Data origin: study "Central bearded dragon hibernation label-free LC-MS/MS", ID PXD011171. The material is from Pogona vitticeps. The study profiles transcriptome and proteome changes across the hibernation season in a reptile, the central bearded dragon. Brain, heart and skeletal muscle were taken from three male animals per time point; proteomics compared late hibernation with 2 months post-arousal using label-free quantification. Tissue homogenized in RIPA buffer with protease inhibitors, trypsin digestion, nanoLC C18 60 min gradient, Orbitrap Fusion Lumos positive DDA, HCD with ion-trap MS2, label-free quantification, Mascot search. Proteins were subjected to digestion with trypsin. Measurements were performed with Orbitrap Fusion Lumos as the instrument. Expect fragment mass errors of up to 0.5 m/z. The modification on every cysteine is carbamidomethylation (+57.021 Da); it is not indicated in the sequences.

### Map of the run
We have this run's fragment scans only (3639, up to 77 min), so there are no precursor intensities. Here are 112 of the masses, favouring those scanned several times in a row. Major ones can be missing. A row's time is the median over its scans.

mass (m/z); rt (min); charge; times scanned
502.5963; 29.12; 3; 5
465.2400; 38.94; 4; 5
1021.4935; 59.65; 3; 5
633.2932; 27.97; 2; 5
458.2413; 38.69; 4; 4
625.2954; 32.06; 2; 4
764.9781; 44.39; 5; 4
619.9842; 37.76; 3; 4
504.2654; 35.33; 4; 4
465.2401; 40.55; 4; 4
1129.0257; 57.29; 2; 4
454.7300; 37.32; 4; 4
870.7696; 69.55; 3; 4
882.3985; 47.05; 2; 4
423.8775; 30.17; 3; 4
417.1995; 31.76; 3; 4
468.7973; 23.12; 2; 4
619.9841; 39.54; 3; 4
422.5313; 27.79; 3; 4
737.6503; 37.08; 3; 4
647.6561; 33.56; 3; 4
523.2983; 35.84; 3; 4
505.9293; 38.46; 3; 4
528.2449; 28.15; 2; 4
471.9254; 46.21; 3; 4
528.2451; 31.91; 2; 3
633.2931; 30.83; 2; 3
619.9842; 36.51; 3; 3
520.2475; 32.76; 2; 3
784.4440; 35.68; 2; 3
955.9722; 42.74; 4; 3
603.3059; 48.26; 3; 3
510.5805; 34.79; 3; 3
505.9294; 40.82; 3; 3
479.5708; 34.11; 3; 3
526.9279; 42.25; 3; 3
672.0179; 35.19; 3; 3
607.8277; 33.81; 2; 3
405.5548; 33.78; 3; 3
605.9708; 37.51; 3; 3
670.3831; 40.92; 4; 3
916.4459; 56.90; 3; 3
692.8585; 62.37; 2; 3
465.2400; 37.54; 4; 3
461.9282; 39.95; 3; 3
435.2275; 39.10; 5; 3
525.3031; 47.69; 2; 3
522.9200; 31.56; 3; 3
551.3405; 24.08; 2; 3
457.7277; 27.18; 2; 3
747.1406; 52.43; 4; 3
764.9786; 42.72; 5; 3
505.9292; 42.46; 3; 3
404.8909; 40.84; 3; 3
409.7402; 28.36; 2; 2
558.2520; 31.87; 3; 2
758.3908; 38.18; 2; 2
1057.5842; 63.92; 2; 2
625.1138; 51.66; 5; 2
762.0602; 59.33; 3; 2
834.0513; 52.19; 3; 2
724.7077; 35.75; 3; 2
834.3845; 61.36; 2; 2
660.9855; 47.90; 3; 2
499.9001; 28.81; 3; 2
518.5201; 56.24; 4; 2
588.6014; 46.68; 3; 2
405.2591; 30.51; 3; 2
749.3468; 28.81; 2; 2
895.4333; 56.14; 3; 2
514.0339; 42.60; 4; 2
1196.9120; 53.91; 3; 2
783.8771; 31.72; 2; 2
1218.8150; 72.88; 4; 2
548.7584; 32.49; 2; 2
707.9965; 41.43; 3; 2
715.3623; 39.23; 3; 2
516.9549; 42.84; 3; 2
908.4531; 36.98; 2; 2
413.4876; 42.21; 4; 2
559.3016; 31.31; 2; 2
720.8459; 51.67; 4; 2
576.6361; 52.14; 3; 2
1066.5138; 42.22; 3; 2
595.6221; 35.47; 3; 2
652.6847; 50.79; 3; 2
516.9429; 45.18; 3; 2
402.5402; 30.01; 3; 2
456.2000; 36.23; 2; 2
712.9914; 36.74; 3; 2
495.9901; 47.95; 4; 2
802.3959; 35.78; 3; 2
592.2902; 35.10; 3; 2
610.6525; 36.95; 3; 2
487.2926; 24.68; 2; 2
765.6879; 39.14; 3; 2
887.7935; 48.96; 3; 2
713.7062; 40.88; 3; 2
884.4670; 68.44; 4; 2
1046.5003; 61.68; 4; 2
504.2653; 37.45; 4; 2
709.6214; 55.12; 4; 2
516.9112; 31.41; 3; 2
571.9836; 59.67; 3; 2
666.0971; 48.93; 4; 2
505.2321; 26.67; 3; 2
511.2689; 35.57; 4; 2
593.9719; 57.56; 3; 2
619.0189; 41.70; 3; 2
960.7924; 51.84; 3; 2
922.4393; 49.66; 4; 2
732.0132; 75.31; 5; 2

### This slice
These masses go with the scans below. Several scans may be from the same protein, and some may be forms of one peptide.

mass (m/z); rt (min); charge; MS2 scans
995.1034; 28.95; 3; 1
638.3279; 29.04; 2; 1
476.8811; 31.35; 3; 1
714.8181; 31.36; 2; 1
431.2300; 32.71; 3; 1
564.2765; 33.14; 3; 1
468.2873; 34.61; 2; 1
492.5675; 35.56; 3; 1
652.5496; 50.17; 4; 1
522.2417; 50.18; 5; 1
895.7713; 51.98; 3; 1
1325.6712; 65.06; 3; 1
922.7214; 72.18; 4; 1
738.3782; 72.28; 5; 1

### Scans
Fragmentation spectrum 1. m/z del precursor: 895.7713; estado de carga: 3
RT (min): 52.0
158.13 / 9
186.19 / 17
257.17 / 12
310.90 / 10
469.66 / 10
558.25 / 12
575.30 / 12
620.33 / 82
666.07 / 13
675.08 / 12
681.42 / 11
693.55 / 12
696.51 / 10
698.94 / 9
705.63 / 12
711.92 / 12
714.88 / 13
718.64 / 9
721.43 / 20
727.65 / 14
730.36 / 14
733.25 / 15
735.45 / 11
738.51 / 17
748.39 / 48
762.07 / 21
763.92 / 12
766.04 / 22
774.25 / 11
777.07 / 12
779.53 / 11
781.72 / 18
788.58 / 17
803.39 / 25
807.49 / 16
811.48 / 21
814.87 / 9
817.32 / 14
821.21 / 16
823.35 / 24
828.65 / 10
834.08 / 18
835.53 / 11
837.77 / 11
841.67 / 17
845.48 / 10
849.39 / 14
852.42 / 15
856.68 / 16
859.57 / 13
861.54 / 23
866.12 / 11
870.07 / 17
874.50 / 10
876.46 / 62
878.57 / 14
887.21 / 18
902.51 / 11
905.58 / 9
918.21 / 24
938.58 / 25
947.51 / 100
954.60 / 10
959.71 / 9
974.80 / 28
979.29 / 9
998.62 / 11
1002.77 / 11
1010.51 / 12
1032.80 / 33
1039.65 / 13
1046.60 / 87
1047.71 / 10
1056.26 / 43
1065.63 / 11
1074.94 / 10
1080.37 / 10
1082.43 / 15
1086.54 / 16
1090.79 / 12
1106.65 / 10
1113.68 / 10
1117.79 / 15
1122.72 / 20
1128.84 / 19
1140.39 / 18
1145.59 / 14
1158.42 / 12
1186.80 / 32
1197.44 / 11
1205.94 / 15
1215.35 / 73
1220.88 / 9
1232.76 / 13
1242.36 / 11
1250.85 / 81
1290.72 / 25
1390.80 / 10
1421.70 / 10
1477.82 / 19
Annotation: 158.13 [a2 or y1-NH3] | 186.19 [b2] | 257.17 [b3] | 558.25 [b6-NH3] | 575.30 [b6] | 620.33 [y6] | 698.94 [b13++] | 727.65 [b14++] | 730.36 [y7-H2O or y15-H2O++] | 748.39 [y7] | 762.07 [b15-H2O++] | 803.39 [y16++] | 870.07 [b17++] | 876.46 [y8] | 905.58 [b18++] | 918.21 [y18++] | 947.51 [y9] | 974.80 [y19++] | 1046.60 [y10] | 1047.71 [y10 13C] | 1056.26 [y20++] | 1145.59 [y11] | 1186.80 [y22++] | 1215.35 [y23++] | 1232.76 [y12] | 1250.85 [y24++] | 1390.80 [y14] | 1477.82 [y15]
Best hit: NAAGNFYINDKSTGSVVAQQPFGGSR - 99%
From: Multifunctional fusion protein (ALDH4A1, A0A6J0SVU2)

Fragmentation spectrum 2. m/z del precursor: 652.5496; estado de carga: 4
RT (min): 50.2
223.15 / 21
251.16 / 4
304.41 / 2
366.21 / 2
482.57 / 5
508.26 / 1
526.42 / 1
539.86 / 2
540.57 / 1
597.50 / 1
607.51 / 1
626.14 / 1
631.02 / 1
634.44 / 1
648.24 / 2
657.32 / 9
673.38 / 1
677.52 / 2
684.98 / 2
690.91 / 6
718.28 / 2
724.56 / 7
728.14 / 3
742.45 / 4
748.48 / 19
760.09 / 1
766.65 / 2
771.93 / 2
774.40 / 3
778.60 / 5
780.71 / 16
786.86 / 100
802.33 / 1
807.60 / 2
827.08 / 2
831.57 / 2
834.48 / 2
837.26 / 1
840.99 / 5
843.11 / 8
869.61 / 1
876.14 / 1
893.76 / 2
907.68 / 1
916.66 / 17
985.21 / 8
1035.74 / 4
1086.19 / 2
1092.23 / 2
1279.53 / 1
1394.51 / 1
Annotation: 223.15 [a2] | 251.16 [b2] | 366.21 [b3] | 482.57 [y7++] | 539.86 [y8++] | 657.32 [y15+++] | 690.91 [y16+++] | 724.56 [y17+++] | 728.14 [y11++] | 748.48 [y18+++ or a7] | 778.60 [y12++] | 780.71 [y19-H2O+++ or y19-NH3+++] | 786.86 [y19+++] | 840.99 [y20+++] | 843.11 [y13++] | 916.66 [y14++] | 985.21 [y15++] | 1035.74 [y16++]
Best hit: SYDATTHFETTCDDIKDIYRR - 99%
From: Rab GDP dissociation inhibitor (GDI1, A0A6J0TM46)

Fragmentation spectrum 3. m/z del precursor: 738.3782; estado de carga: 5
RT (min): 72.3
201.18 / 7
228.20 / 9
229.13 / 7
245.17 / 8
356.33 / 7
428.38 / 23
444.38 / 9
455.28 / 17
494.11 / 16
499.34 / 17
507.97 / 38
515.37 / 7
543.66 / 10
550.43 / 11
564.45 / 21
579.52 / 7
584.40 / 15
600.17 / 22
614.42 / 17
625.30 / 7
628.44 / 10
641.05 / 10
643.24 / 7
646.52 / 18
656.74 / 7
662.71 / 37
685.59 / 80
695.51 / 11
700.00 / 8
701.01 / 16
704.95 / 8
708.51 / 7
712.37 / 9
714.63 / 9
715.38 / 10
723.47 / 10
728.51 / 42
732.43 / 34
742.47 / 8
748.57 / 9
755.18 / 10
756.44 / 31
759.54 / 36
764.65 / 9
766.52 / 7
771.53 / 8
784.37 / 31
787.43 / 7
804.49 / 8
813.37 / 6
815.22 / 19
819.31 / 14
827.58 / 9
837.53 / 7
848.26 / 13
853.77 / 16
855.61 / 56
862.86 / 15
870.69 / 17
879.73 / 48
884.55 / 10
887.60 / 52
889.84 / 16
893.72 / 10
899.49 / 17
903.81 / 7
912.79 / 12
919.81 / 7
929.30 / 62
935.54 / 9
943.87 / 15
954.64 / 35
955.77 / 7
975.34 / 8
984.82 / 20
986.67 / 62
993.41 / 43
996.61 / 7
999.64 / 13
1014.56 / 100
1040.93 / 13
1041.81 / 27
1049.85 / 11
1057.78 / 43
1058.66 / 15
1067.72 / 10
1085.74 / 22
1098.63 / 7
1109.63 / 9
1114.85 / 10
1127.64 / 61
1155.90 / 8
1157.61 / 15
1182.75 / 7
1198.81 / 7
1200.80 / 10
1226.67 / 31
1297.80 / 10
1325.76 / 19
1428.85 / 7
Annotation: 201.18 [a2] | 428.38 [y4] | 499.34 [y5] | 564.45 [b5] | 579.52 [y12++] | 614.42 [y6] | 728.51 [y7] | 755.18 [b13++] | 787.43 [y16++] | 819.31 [b14++] | 827.58 [y8] | 862.86 [b15++] | 884.55 [y9] | 954.64 [b26+++] | 984.82 [b17-H2O++] | 993.41 [b17++] | 999.64 [y10] | 1114.85 [b19++] | 1157.61 [y12] | 1200.80 [b21++]
Best hit: VEPTHKSKIVEFLQSFDEITAMTGDGVNDAPALK - 99%
From: Calcium-transporting ATPase (ATP2A1, A0ABM5GSL3)

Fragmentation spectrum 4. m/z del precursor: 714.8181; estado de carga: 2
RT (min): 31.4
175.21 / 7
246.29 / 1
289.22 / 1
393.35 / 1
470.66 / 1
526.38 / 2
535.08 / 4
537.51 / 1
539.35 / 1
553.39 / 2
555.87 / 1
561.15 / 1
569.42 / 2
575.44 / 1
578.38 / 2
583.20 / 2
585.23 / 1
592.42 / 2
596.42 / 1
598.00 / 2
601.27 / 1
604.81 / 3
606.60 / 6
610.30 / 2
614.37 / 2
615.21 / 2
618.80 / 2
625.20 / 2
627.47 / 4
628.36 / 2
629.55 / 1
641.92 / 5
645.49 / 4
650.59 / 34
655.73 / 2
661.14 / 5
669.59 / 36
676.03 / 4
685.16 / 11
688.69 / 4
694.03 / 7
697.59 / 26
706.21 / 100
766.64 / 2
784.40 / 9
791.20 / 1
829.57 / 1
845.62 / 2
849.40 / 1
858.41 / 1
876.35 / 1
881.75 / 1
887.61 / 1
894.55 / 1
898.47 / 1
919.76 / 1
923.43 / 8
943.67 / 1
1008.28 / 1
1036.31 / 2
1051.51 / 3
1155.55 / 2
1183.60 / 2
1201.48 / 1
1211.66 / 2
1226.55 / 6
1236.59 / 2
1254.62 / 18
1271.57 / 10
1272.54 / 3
Annotation: 175.21 [y1] | 535.08 [y8++] | 553.39 [y4] | 627.47 [b5-H2O] | 645.49 [b5] | 650.59 [y10++] | 706.21 [prec-H2O++] | 784.40 [y6] | 923.43 [y7-NH3] | 1051.51 [y8-NH3] | 1183.60 [b9] | 1211.66 [y9-NH3] | 1226.55 [a10] | 1254.62 [b10]
Best hit: EACKRACCFAR - 99%
From: Calcium-transporting ATPase (ATP2A1, A0ABM5GSL3)

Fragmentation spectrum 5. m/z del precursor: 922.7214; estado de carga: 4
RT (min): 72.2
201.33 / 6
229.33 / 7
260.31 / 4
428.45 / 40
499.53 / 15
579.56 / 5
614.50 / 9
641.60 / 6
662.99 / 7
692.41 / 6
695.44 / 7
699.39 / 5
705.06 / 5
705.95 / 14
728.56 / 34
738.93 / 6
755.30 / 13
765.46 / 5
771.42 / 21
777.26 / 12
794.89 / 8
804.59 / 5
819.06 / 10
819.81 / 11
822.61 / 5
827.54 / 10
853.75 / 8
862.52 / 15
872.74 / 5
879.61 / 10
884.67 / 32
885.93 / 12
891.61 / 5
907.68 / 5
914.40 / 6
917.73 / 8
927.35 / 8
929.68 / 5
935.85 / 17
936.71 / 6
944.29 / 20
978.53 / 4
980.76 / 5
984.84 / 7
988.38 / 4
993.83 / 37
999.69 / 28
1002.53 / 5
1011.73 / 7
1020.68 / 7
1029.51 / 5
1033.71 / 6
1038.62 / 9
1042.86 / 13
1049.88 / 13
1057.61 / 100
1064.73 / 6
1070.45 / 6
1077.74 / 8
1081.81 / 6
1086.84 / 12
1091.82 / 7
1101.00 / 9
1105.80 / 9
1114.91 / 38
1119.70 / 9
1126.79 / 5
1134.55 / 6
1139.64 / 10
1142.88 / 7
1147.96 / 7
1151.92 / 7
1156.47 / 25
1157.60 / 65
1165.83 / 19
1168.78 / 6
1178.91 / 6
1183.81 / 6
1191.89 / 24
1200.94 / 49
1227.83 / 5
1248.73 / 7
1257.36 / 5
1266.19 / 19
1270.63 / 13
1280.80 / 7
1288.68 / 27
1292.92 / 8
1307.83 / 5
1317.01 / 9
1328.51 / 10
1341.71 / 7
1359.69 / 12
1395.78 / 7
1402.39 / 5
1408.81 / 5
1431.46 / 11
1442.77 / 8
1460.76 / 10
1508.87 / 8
Same neutral mass as scan 3, at another charge and at about the same time. Recurring here: that scan's y5, y6, y7, y8, y9, y10, y12 and y12++.
Annotation: 201.33 [a2] | 229.33 [b2] | 260.31 [y2] | 428.45 [y4] | 499.53 [y5] | 579.56 [y12++] | 614.50 [y6] | 692.41 [b6] | 705.95 [b18+++] | 728.56 [y7] | 755.30 [b13++] | 777.26 [b20+++] | 819.06 [b14++] | 827.54 [y8] | 862.52 [b15++] | 879.61 [a8] | 884.67 [y9] | 907.68 [b8] | 993.83 [b17++] | 999.69 [y10] | 1020.68 [b9] | 1038.62 [y11-H2O] | 1091.82 [a10] | 1105.80 [b19-H2O++] | 1114.91 [b19++] | 1119.70 [b10] | 1139.64 [y12-H2O] | 1156.47 [b20-H2O++] | 1157.60 [y12] | 1191.89 [b21-H2O++] | 1200.94 [b21++] | 1248.73 [b11] | 1266.19 [b22++] | 1288.68 [y13] | 1307.83 [b23-H2O++] | 1317.01 [b23++] | 1341.71 [y14-H2O] | 1359.69 [y14] | 1395.78 [b12] | 1431.46 [b26++] | 1442.77 [y15-H2O] | 1460.76 [y15] | 1508.87 [b13]
Best hit: VEPTHKSKIVEFLQSFDEITAMTGDGVNDAPALK - 99%
From: Calcium-transporting ATPase (ATP2A1, A0ABM5GSL3)

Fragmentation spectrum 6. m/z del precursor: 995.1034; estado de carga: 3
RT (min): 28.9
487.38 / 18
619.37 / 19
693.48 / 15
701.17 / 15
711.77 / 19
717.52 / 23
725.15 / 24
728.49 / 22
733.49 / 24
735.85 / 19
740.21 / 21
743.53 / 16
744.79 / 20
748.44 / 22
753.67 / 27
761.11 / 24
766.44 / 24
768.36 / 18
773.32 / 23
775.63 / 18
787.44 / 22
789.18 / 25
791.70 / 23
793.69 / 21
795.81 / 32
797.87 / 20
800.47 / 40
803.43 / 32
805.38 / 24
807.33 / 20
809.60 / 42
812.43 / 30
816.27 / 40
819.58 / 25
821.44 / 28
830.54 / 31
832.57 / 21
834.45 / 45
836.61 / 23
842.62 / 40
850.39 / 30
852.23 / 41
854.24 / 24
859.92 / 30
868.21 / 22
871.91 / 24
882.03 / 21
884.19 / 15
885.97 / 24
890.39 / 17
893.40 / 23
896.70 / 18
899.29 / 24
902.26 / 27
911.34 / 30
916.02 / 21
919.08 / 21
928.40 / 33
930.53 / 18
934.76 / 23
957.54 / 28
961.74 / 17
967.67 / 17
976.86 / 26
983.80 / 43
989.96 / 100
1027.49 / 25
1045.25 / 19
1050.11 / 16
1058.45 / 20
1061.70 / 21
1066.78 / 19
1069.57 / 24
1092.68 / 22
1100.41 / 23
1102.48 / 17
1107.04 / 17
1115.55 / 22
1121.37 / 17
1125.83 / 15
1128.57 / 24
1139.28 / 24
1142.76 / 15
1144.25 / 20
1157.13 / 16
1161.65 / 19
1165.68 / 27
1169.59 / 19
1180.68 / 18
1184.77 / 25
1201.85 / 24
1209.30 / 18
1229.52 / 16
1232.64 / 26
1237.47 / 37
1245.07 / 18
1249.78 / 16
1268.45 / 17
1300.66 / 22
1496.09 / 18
Annotation: 487.38 [y4] | 743.53 [y6] | 800.47 [y7] | 836.61 [y15++] | 842.62 [b14++] | 928.40 [y8 or b16++] | 1069.57 [b9] | 1092.68 [b19++] | 1121.37 [b20++] | 1128.57 [y10] | 1144.25 [y20++] | 1237.47 [y22++] | 1300.66 [y12]
Best hit: QPREEGNEEDKENQGDEAQGQQPSQR - 90%
From: Y-box-binding protein 1 (YBX1, A0ABM5EL48)

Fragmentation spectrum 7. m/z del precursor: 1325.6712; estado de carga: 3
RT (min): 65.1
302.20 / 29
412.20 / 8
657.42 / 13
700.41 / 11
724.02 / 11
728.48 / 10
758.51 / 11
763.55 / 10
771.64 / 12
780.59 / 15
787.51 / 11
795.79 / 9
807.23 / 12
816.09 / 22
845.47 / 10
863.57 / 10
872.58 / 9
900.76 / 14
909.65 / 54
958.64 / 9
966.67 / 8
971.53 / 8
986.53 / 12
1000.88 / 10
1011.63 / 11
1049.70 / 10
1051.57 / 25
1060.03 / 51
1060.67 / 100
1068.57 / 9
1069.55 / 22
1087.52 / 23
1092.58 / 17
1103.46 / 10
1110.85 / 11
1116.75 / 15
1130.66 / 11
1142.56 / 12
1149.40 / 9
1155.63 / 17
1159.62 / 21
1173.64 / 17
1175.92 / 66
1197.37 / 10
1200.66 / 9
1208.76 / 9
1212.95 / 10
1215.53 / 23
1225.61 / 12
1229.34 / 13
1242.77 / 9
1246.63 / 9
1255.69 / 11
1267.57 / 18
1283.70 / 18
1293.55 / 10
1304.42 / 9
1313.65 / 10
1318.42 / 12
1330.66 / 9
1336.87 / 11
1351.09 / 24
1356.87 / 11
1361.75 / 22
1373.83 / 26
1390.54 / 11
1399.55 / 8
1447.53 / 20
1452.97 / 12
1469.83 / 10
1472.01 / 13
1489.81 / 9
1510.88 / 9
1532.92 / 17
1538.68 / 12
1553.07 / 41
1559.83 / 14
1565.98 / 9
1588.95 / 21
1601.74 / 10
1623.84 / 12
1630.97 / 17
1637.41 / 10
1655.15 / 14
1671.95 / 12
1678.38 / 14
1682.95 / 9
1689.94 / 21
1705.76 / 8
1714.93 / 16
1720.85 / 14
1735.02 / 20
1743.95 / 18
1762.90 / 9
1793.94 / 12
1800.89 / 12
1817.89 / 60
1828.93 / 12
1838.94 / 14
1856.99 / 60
Annotation: 302.20 [y2] | 412.20 [y3-H2O] | 724.02 [b14++] | 758.51 [y6] | 780.59 [b15++] | 816.09 [b16++] | 872.58 [b17++] | 986.53 [b10] | 1011.63 [y19++] | 1060.03 [y20++] | 1069.55 [b11-H2O] | 1087.52 [b11] | 1116.75 [y21++] | 1175.92 [b24++] | 1208.76 [y23++] | 1255.69 [a13] | 1283.70 [b13] | 1559.83 [b15 or y29++] | 1623.84 [y31++] | 1630.97 [b16] | 1682.95 [y15] | 1714.93 [b34-H2O++] | 1743.95 [b17] | 1856.99 [b18]
Best hit: ATKSPDEGAETPVYLALLPPGANGPHGQFVSDKTVQPW - 90%
From: carbonyl reductase (NADPH) (LOC110076821, A0A6J0T904)

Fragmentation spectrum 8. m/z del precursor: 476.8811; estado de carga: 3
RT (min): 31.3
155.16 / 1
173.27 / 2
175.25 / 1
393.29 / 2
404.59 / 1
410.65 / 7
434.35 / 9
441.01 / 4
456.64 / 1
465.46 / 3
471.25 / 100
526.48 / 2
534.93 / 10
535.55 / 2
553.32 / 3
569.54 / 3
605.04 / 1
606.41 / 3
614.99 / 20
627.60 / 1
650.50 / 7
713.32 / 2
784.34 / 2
Same neutral mass as scan 4, at another charge and at about the same time. Recurring here: that scan's y4, y6, y8++ and y10++.
Annotation: 393.29 [y3] | 434.35 [y10+++] | 534.93 [y8++] | 553.32 [y4] | 614.99 [y9++] | 650.50 [y10++] | 713.32 [y5] | 784.34 [y6]
Best hit: EACKRACCFAR - 99%
From: Calcium-transporting ATPase (ATP2A1, A0ABM5GSL3)

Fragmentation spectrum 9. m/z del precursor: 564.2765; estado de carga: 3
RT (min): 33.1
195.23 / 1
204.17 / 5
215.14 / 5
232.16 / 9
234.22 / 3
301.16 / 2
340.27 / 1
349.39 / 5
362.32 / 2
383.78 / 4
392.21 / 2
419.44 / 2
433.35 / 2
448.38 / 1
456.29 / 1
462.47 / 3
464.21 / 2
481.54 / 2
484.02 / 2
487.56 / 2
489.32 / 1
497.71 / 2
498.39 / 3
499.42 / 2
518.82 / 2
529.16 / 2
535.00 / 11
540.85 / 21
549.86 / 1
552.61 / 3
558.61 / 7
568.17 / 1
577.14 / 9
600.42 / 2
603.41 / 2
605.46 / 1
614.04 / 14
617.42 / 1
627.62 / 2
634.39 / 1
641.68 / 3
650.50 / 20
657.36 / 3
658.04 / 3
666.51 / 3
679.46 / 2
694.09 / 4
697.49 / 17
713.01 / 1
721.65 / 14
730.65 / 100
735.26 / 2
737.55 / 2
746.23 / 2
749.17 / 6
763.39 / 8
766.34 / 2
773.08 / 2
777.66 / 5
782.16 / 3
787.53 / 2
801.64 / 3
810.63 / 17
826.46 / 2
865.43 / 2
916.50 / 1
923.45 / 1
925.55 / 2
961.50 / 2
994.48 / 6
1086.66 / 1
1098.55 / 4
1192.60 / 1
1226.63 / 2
Annotation: 204.17 [a2] | 232.16 [b2] | 234.22 [y2] | 349.39 [y6++] | 362.32 [y3] | 383.78 [b6++] | 487.56 [y12+++] | 535.00 [y13-H2O+++ or y13-NH3+++] | 540.85 [y13+++] | 558.61 [prec-H2O+++] | 577.14 [y10++] | 650.50 [y11++] | 679.46 [y6-H2O] | 697.49 [y6] | 721.65 [y12-H2O++] | 730.65 [y12++] | 810.63 [y13++] | 994.48 [b8]
Best hit: ACCFARVEPTHKSK - 99%
From: Calcium-transporting ATPase (ATP2A1, A0ABM5GSL3)

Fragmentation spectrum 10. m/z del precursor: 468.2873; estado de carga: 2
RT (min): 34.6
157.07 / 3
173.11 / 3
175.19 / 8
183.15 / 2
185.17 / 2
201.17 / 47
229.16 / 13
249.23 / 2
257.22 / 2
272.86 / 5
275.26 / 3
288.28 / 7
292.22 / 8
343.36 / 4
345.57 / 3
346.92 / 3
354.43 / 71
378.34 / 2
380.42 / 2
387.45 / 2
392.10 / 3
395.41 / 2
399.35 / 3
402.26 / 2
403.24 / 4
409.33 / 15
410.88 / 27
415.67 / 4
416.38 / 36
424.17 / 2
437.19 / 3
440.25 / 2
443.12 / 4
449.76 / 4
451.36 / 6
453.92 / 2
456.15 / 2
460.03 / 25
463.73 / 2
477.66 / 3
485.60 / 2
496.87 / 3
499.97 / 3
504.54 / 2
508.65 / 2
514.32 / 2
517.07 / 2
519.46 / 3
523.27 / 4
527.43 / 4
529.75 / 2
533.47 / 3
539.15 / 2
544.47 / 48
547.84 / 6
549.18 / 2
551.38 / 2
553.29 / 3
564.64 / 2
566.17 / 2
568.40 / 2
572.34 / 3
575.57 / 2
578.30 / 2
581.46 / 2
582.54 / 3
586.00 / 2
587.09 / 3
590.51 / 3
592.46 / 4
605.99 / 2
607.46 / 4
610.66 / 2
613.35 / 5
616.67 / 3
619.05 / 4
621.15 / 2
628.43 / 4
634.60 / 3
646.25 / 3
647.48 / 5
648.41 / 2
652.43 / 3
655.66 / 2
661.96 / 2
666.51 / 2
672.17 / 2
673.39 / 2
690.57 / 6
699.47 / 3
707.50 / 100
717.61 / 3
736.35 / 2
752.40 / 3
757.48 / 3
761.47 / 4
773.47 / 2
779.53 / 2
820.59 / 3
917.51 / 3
Annotation: 175.19 [y1] | 201.17 [a2] | 229.16 [b2] | 288.28 [y2] | 354.43 [y5++] | 399.35 [y3-NH3] | 416.38 [y3] | 527.43 [y4-NH3] | 544.47 [y4] | 707.50 [y5] | 761.47 [b6]
Best hit: EVYKKLR - 98%
From: P53-induced death domain-containing protein 1 (PIDD1, A0ABM5F8J4)

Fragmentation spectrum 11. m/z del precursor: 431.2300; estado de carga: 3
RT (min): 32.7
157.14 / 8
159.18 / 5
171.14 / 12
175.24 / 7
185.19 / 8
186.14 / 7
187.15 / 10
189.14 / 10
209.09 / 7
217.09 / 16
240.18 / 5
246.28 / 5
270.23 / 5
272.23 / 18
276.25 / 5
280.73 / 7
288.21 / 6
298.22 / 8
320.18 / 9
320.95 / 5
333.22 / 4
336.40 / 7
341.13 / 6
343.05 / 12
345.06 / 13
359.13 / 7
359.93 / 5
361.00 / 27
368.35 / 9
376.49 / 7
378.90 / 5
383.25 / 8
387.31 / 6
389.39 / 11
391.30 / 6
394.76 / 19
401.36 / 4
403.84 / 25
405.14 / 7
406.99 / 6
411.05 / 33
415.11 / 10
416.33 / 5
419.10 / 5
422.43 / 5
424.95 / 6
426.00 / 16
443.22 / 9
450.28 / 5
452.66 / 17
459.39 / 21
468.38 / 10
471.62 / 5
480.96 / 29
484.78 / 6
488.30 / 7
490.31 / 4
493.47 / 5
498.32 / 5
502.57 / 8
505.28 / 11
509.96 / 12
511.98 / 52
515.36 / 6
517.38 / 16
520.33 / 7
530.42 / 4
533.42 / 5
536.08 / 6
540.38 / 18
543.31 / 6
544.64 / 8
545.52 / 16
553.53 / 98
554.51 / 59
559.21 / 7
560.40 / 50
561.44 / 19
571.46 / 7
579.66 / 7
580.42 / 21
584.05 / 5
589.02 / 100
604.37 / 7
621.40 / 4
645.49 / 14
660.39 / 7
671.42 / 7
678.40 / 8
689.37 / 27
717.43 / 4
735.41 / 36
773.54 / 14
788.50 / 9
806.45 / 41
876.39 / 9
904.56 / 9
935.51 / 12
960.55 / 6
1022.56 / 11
Annotation: 171.14 [b2] | 246.28 [y2] | 368.35 [y7++] | 383.25 [y3] | 403.84 [y8++] | 468.38 [y9++ or b5-H2O] | 511.98 [y10++] | 520.33 [y4] | 621.40 [y5] | 671.42 [b8] | 678.40 [y6] | 735.41 [y7] | 806.45 [y8] | 935.51 [y9] | 1022.56 [y10]
Best hit: GLVSEAGGTHHVK - 99%
From: Fibrinogen alpha chain (FGA, A0A6J0SKZ0)

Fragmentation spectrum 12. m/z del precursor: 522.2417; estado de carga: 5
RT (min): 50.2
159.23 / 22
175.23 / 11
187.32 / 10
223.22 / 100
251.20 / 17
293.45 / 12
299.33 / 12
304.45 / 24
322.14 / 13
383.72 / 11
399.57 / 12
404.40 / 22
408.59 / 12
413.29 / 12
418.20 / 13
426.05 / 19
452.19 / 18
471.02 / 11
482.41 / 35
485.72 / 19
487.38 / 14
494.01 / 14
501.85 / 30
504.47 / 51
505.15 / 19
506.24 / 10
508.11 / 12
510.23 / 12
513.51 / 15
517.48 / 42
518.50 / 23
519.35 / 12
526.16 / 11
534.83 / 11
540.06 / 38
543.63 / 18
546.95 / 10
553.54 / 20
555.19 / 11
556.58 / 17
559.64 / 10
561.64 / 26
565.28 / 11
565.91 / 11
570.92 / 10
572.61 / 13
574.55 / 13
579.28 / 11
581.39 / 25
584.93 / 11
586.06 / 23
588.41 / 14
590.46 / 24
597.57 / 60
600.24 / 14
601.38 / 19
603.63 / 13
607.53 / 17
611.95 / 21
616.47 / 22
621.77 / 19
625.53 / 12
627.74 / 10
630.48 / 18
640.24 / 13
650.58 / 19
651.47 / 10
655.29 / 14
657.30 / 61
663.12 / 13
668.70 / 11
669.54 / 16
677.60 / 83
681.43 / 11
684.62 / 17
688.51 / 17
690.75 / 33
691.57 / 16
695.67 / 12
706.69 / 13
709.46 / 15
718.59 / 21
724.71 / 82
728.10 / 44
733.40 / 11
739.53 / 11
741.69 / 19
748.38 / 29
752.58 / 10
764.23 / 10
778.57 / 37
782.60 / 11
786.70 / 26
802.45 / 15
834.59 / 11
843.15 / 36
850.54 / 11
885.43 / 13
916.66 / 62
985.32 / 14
Same neutral mass as scan 2, in a different charge state and at about the same time. Shared peaks include scan 2's y8++, y11++, y12++, y13++, y14++, y15+++, y16+++ and y17+++.
Annotation: 175.23 [y1] | 223.22 [a2] | 251.20 [b2] | 482.41 [y7++] | 540.06 [y8++] | 597.57 [y9++] | 607.53 [y4] | 627.74 [b11++] | 657.30 [y15+++] | 677.60 [y10++] | 690.75 [y16+++] | 724.71 [y17+++] | 728.10 [y11++] | 778.57 [y12++] | 843.15 [y13++] | 850.54 [y6] | 916.66 [y14++]
Best hit: SYDATTHFETTCDDIKDIYRR - 99%
From: Rab GDP dissociation inhibitor (GDI1, A0A6J0TM46)

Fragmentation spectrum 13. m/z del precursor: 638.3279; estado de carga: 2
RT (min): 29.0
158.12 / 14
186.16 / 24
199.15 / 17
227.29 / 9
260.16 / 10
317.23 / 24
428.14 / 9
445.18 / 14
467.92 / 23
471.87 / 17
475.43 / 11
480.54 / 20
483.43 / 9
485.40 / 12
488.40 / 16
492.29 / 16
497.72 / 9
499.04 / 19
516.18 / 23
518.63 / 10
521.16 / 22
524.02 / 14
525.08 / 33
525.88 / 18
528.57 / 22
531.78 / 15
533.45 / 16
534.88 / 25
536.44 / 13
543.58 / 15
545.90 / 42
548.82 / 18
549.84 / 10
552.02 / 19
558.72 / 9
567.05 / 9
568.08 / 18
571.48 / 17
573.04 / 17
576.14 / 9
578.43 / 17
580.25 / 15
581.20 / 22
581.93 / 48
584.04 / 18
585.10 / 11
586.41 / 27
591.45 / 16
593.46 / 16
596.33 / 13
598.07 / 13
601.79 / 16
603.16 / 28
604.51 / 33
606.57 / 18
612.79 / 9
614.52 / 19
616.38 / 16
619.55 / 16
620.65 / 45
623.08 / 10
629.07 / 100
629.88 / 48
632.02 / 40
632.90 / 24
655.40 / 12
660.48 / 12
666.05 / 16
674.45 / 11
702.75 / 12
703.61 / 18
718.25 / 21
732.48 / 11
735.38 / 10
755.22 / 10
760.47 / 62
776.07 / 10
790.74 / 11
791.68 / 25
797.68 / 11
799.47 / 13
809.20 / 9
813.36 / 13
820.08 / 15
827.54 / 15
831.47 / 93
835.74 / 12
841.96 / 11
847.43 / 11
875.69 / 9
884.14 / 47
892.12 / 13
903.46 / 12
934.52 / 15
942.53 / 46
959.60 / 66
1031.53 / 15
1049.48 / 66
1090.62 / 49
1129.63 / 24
Annotation: 158.12 [a2] | 186.16 [b2] | 317.23 [b3] | 428.14 [b4-NH3] | 445.18 [b4] | 516.18 [b5] | 545.90 [y10++] | 586.41 [y5-H2O] | 604.51 [y5] | 629.07 [prec-H2O++] | 703.61 [y6] | 760.47 [y7] | 831.47 [y8] | 942.53 [y9-NH3] | 959.60 [y9] | 1090.62 [y10] | 1129.63 [b11]
Best hit: NAMQAGVNNTKK - 99%
From: NADH dehydrogenase [ubiquinone] iron-sulfur protein 4, mitochondrial (NDUFS4, A0A6J0SSG8)

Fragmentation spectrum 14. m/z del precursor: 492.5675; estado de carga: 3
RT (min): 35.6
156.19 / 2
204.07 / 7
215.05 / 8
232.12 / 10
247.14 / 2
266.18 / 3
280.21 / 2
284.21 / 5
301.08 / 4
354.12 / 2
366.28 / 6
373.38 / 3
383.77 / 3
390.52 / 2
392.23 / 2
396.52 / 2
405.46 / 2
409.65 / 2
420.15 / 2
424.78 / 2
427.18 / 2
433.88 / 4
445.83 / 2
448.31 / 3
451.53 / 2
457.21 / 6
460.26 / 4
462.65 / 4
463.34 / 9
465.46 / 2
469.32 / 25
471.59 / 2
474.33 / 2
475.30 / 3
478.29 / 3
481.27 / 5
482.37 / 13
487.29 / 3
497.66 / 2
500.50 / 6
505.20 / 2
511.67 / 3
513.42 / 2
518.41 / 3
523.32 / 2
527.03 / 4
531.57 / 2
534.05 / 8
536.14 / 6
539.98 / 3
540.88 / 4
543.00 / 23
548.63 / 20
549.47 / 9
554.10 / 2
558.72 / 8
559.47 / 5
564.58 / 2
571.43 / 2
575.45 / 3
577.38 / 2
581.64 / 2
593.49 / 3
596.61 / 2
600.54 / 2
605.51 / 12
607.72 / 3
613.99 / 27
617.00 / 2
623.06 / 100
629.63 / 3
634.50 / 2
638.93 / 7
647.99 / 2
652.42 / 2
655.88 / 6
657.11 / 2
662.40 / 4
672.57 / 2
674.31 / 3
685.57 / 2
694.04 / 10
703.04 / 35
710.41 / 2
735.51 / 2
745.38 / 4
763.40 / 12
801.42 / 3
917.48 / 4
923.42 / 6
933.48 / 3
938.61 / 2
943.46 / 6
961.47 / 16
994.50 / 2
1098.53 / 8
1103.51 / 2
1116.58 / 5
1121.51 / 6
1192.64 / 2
Against scan 9, this peptide measures about 215.13 Da lighter. Recurring here: scan 9's b2 and b6++. Moved by the same mass, divided by the ion's charge: scan 9's y6 to 482.37 (y4 here), y10++ to 469.32 (y8++ here), y11++ to 543.00 (y9++ here), y12++ to 623.06 (y10++ here), y13++ to 703.04 (y11++ here).
Annotation: 204.07 [a2] | 232.12 [b2] | 266.18 [y2-H2O] | 284.21 [y2] | 383.77 [b6++] | 392.23 [b3] | 469.32 [y8++] | 482.37 [y4] | 543.00 [y9++] | 613.99 [y10-H2O++] | 623.06 [y10++] | 694.04 [y11-H2O++] | 703.04 [y11++] | 710.41 [y6] | 1192.64 [b10]
Best hit: ACCFARVEPTHK - 99%
From: Calcium-transporting ATPase (ATP2A1, A0ABM5GSL3)

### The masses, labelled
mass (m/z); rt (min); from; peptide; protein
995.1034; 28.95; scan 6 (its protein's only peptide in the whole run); QPREEGNEEDKENQGDEAQGQQPSQR; YBX1 (rests on one peptide)
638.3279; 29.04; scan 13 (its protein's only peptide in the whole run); NAMQAGVNNTKK; NDUFS4 (rests on one peptide)
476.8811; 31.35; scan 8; EACKRACCFAR; ATP2A1
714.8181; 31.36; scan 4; EACKRACCFAR; ATP2A1
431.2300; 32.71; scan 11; GLVSEAGGTHHVK; FGA
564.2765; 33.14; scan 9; ACCFARVEPTHKSK; ATP2A1
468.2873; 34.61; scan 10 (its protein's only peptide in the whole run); EVYKKLR; PIDD1 (rests on one peptide)
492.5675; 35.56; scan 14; ACCFARVEPTHK; ATP2A1
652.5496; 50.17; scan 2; SYDATTHFETTCDDIKDIYRR; GDI1
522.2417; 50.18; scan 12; SYDATTHFETTCDDIKDIYRR; GDI1
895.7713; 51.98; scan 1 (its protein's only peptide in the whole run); NAAGNFYINDKSTGSVVAQQPFGGSR; ALDH4A1 (rests on one peptide)
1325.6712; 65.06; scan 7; ATKSPDEGAETPVYLALLPPGANGPHGQFVSDKTVQPW; carbonyl reductase (NADPH) (A0A6J0T904)
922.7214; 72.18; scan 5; VEPTHKSKIVEFLQSFDEITAMTGDGVNDAPALK; ATP2A1
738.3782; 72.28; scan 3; VEPTHKSKIVEFLQSFDEITAMTGDGVNDAPALK; ATP2A1

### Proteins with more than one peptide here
- Scans 3, 4, 5, 8, 9 and 14: 4 peptides of Calcium-transporting ATPase (ATP2A1, A0ABM5GSL3). These scans cover residues 668-712 of its 1002 residues.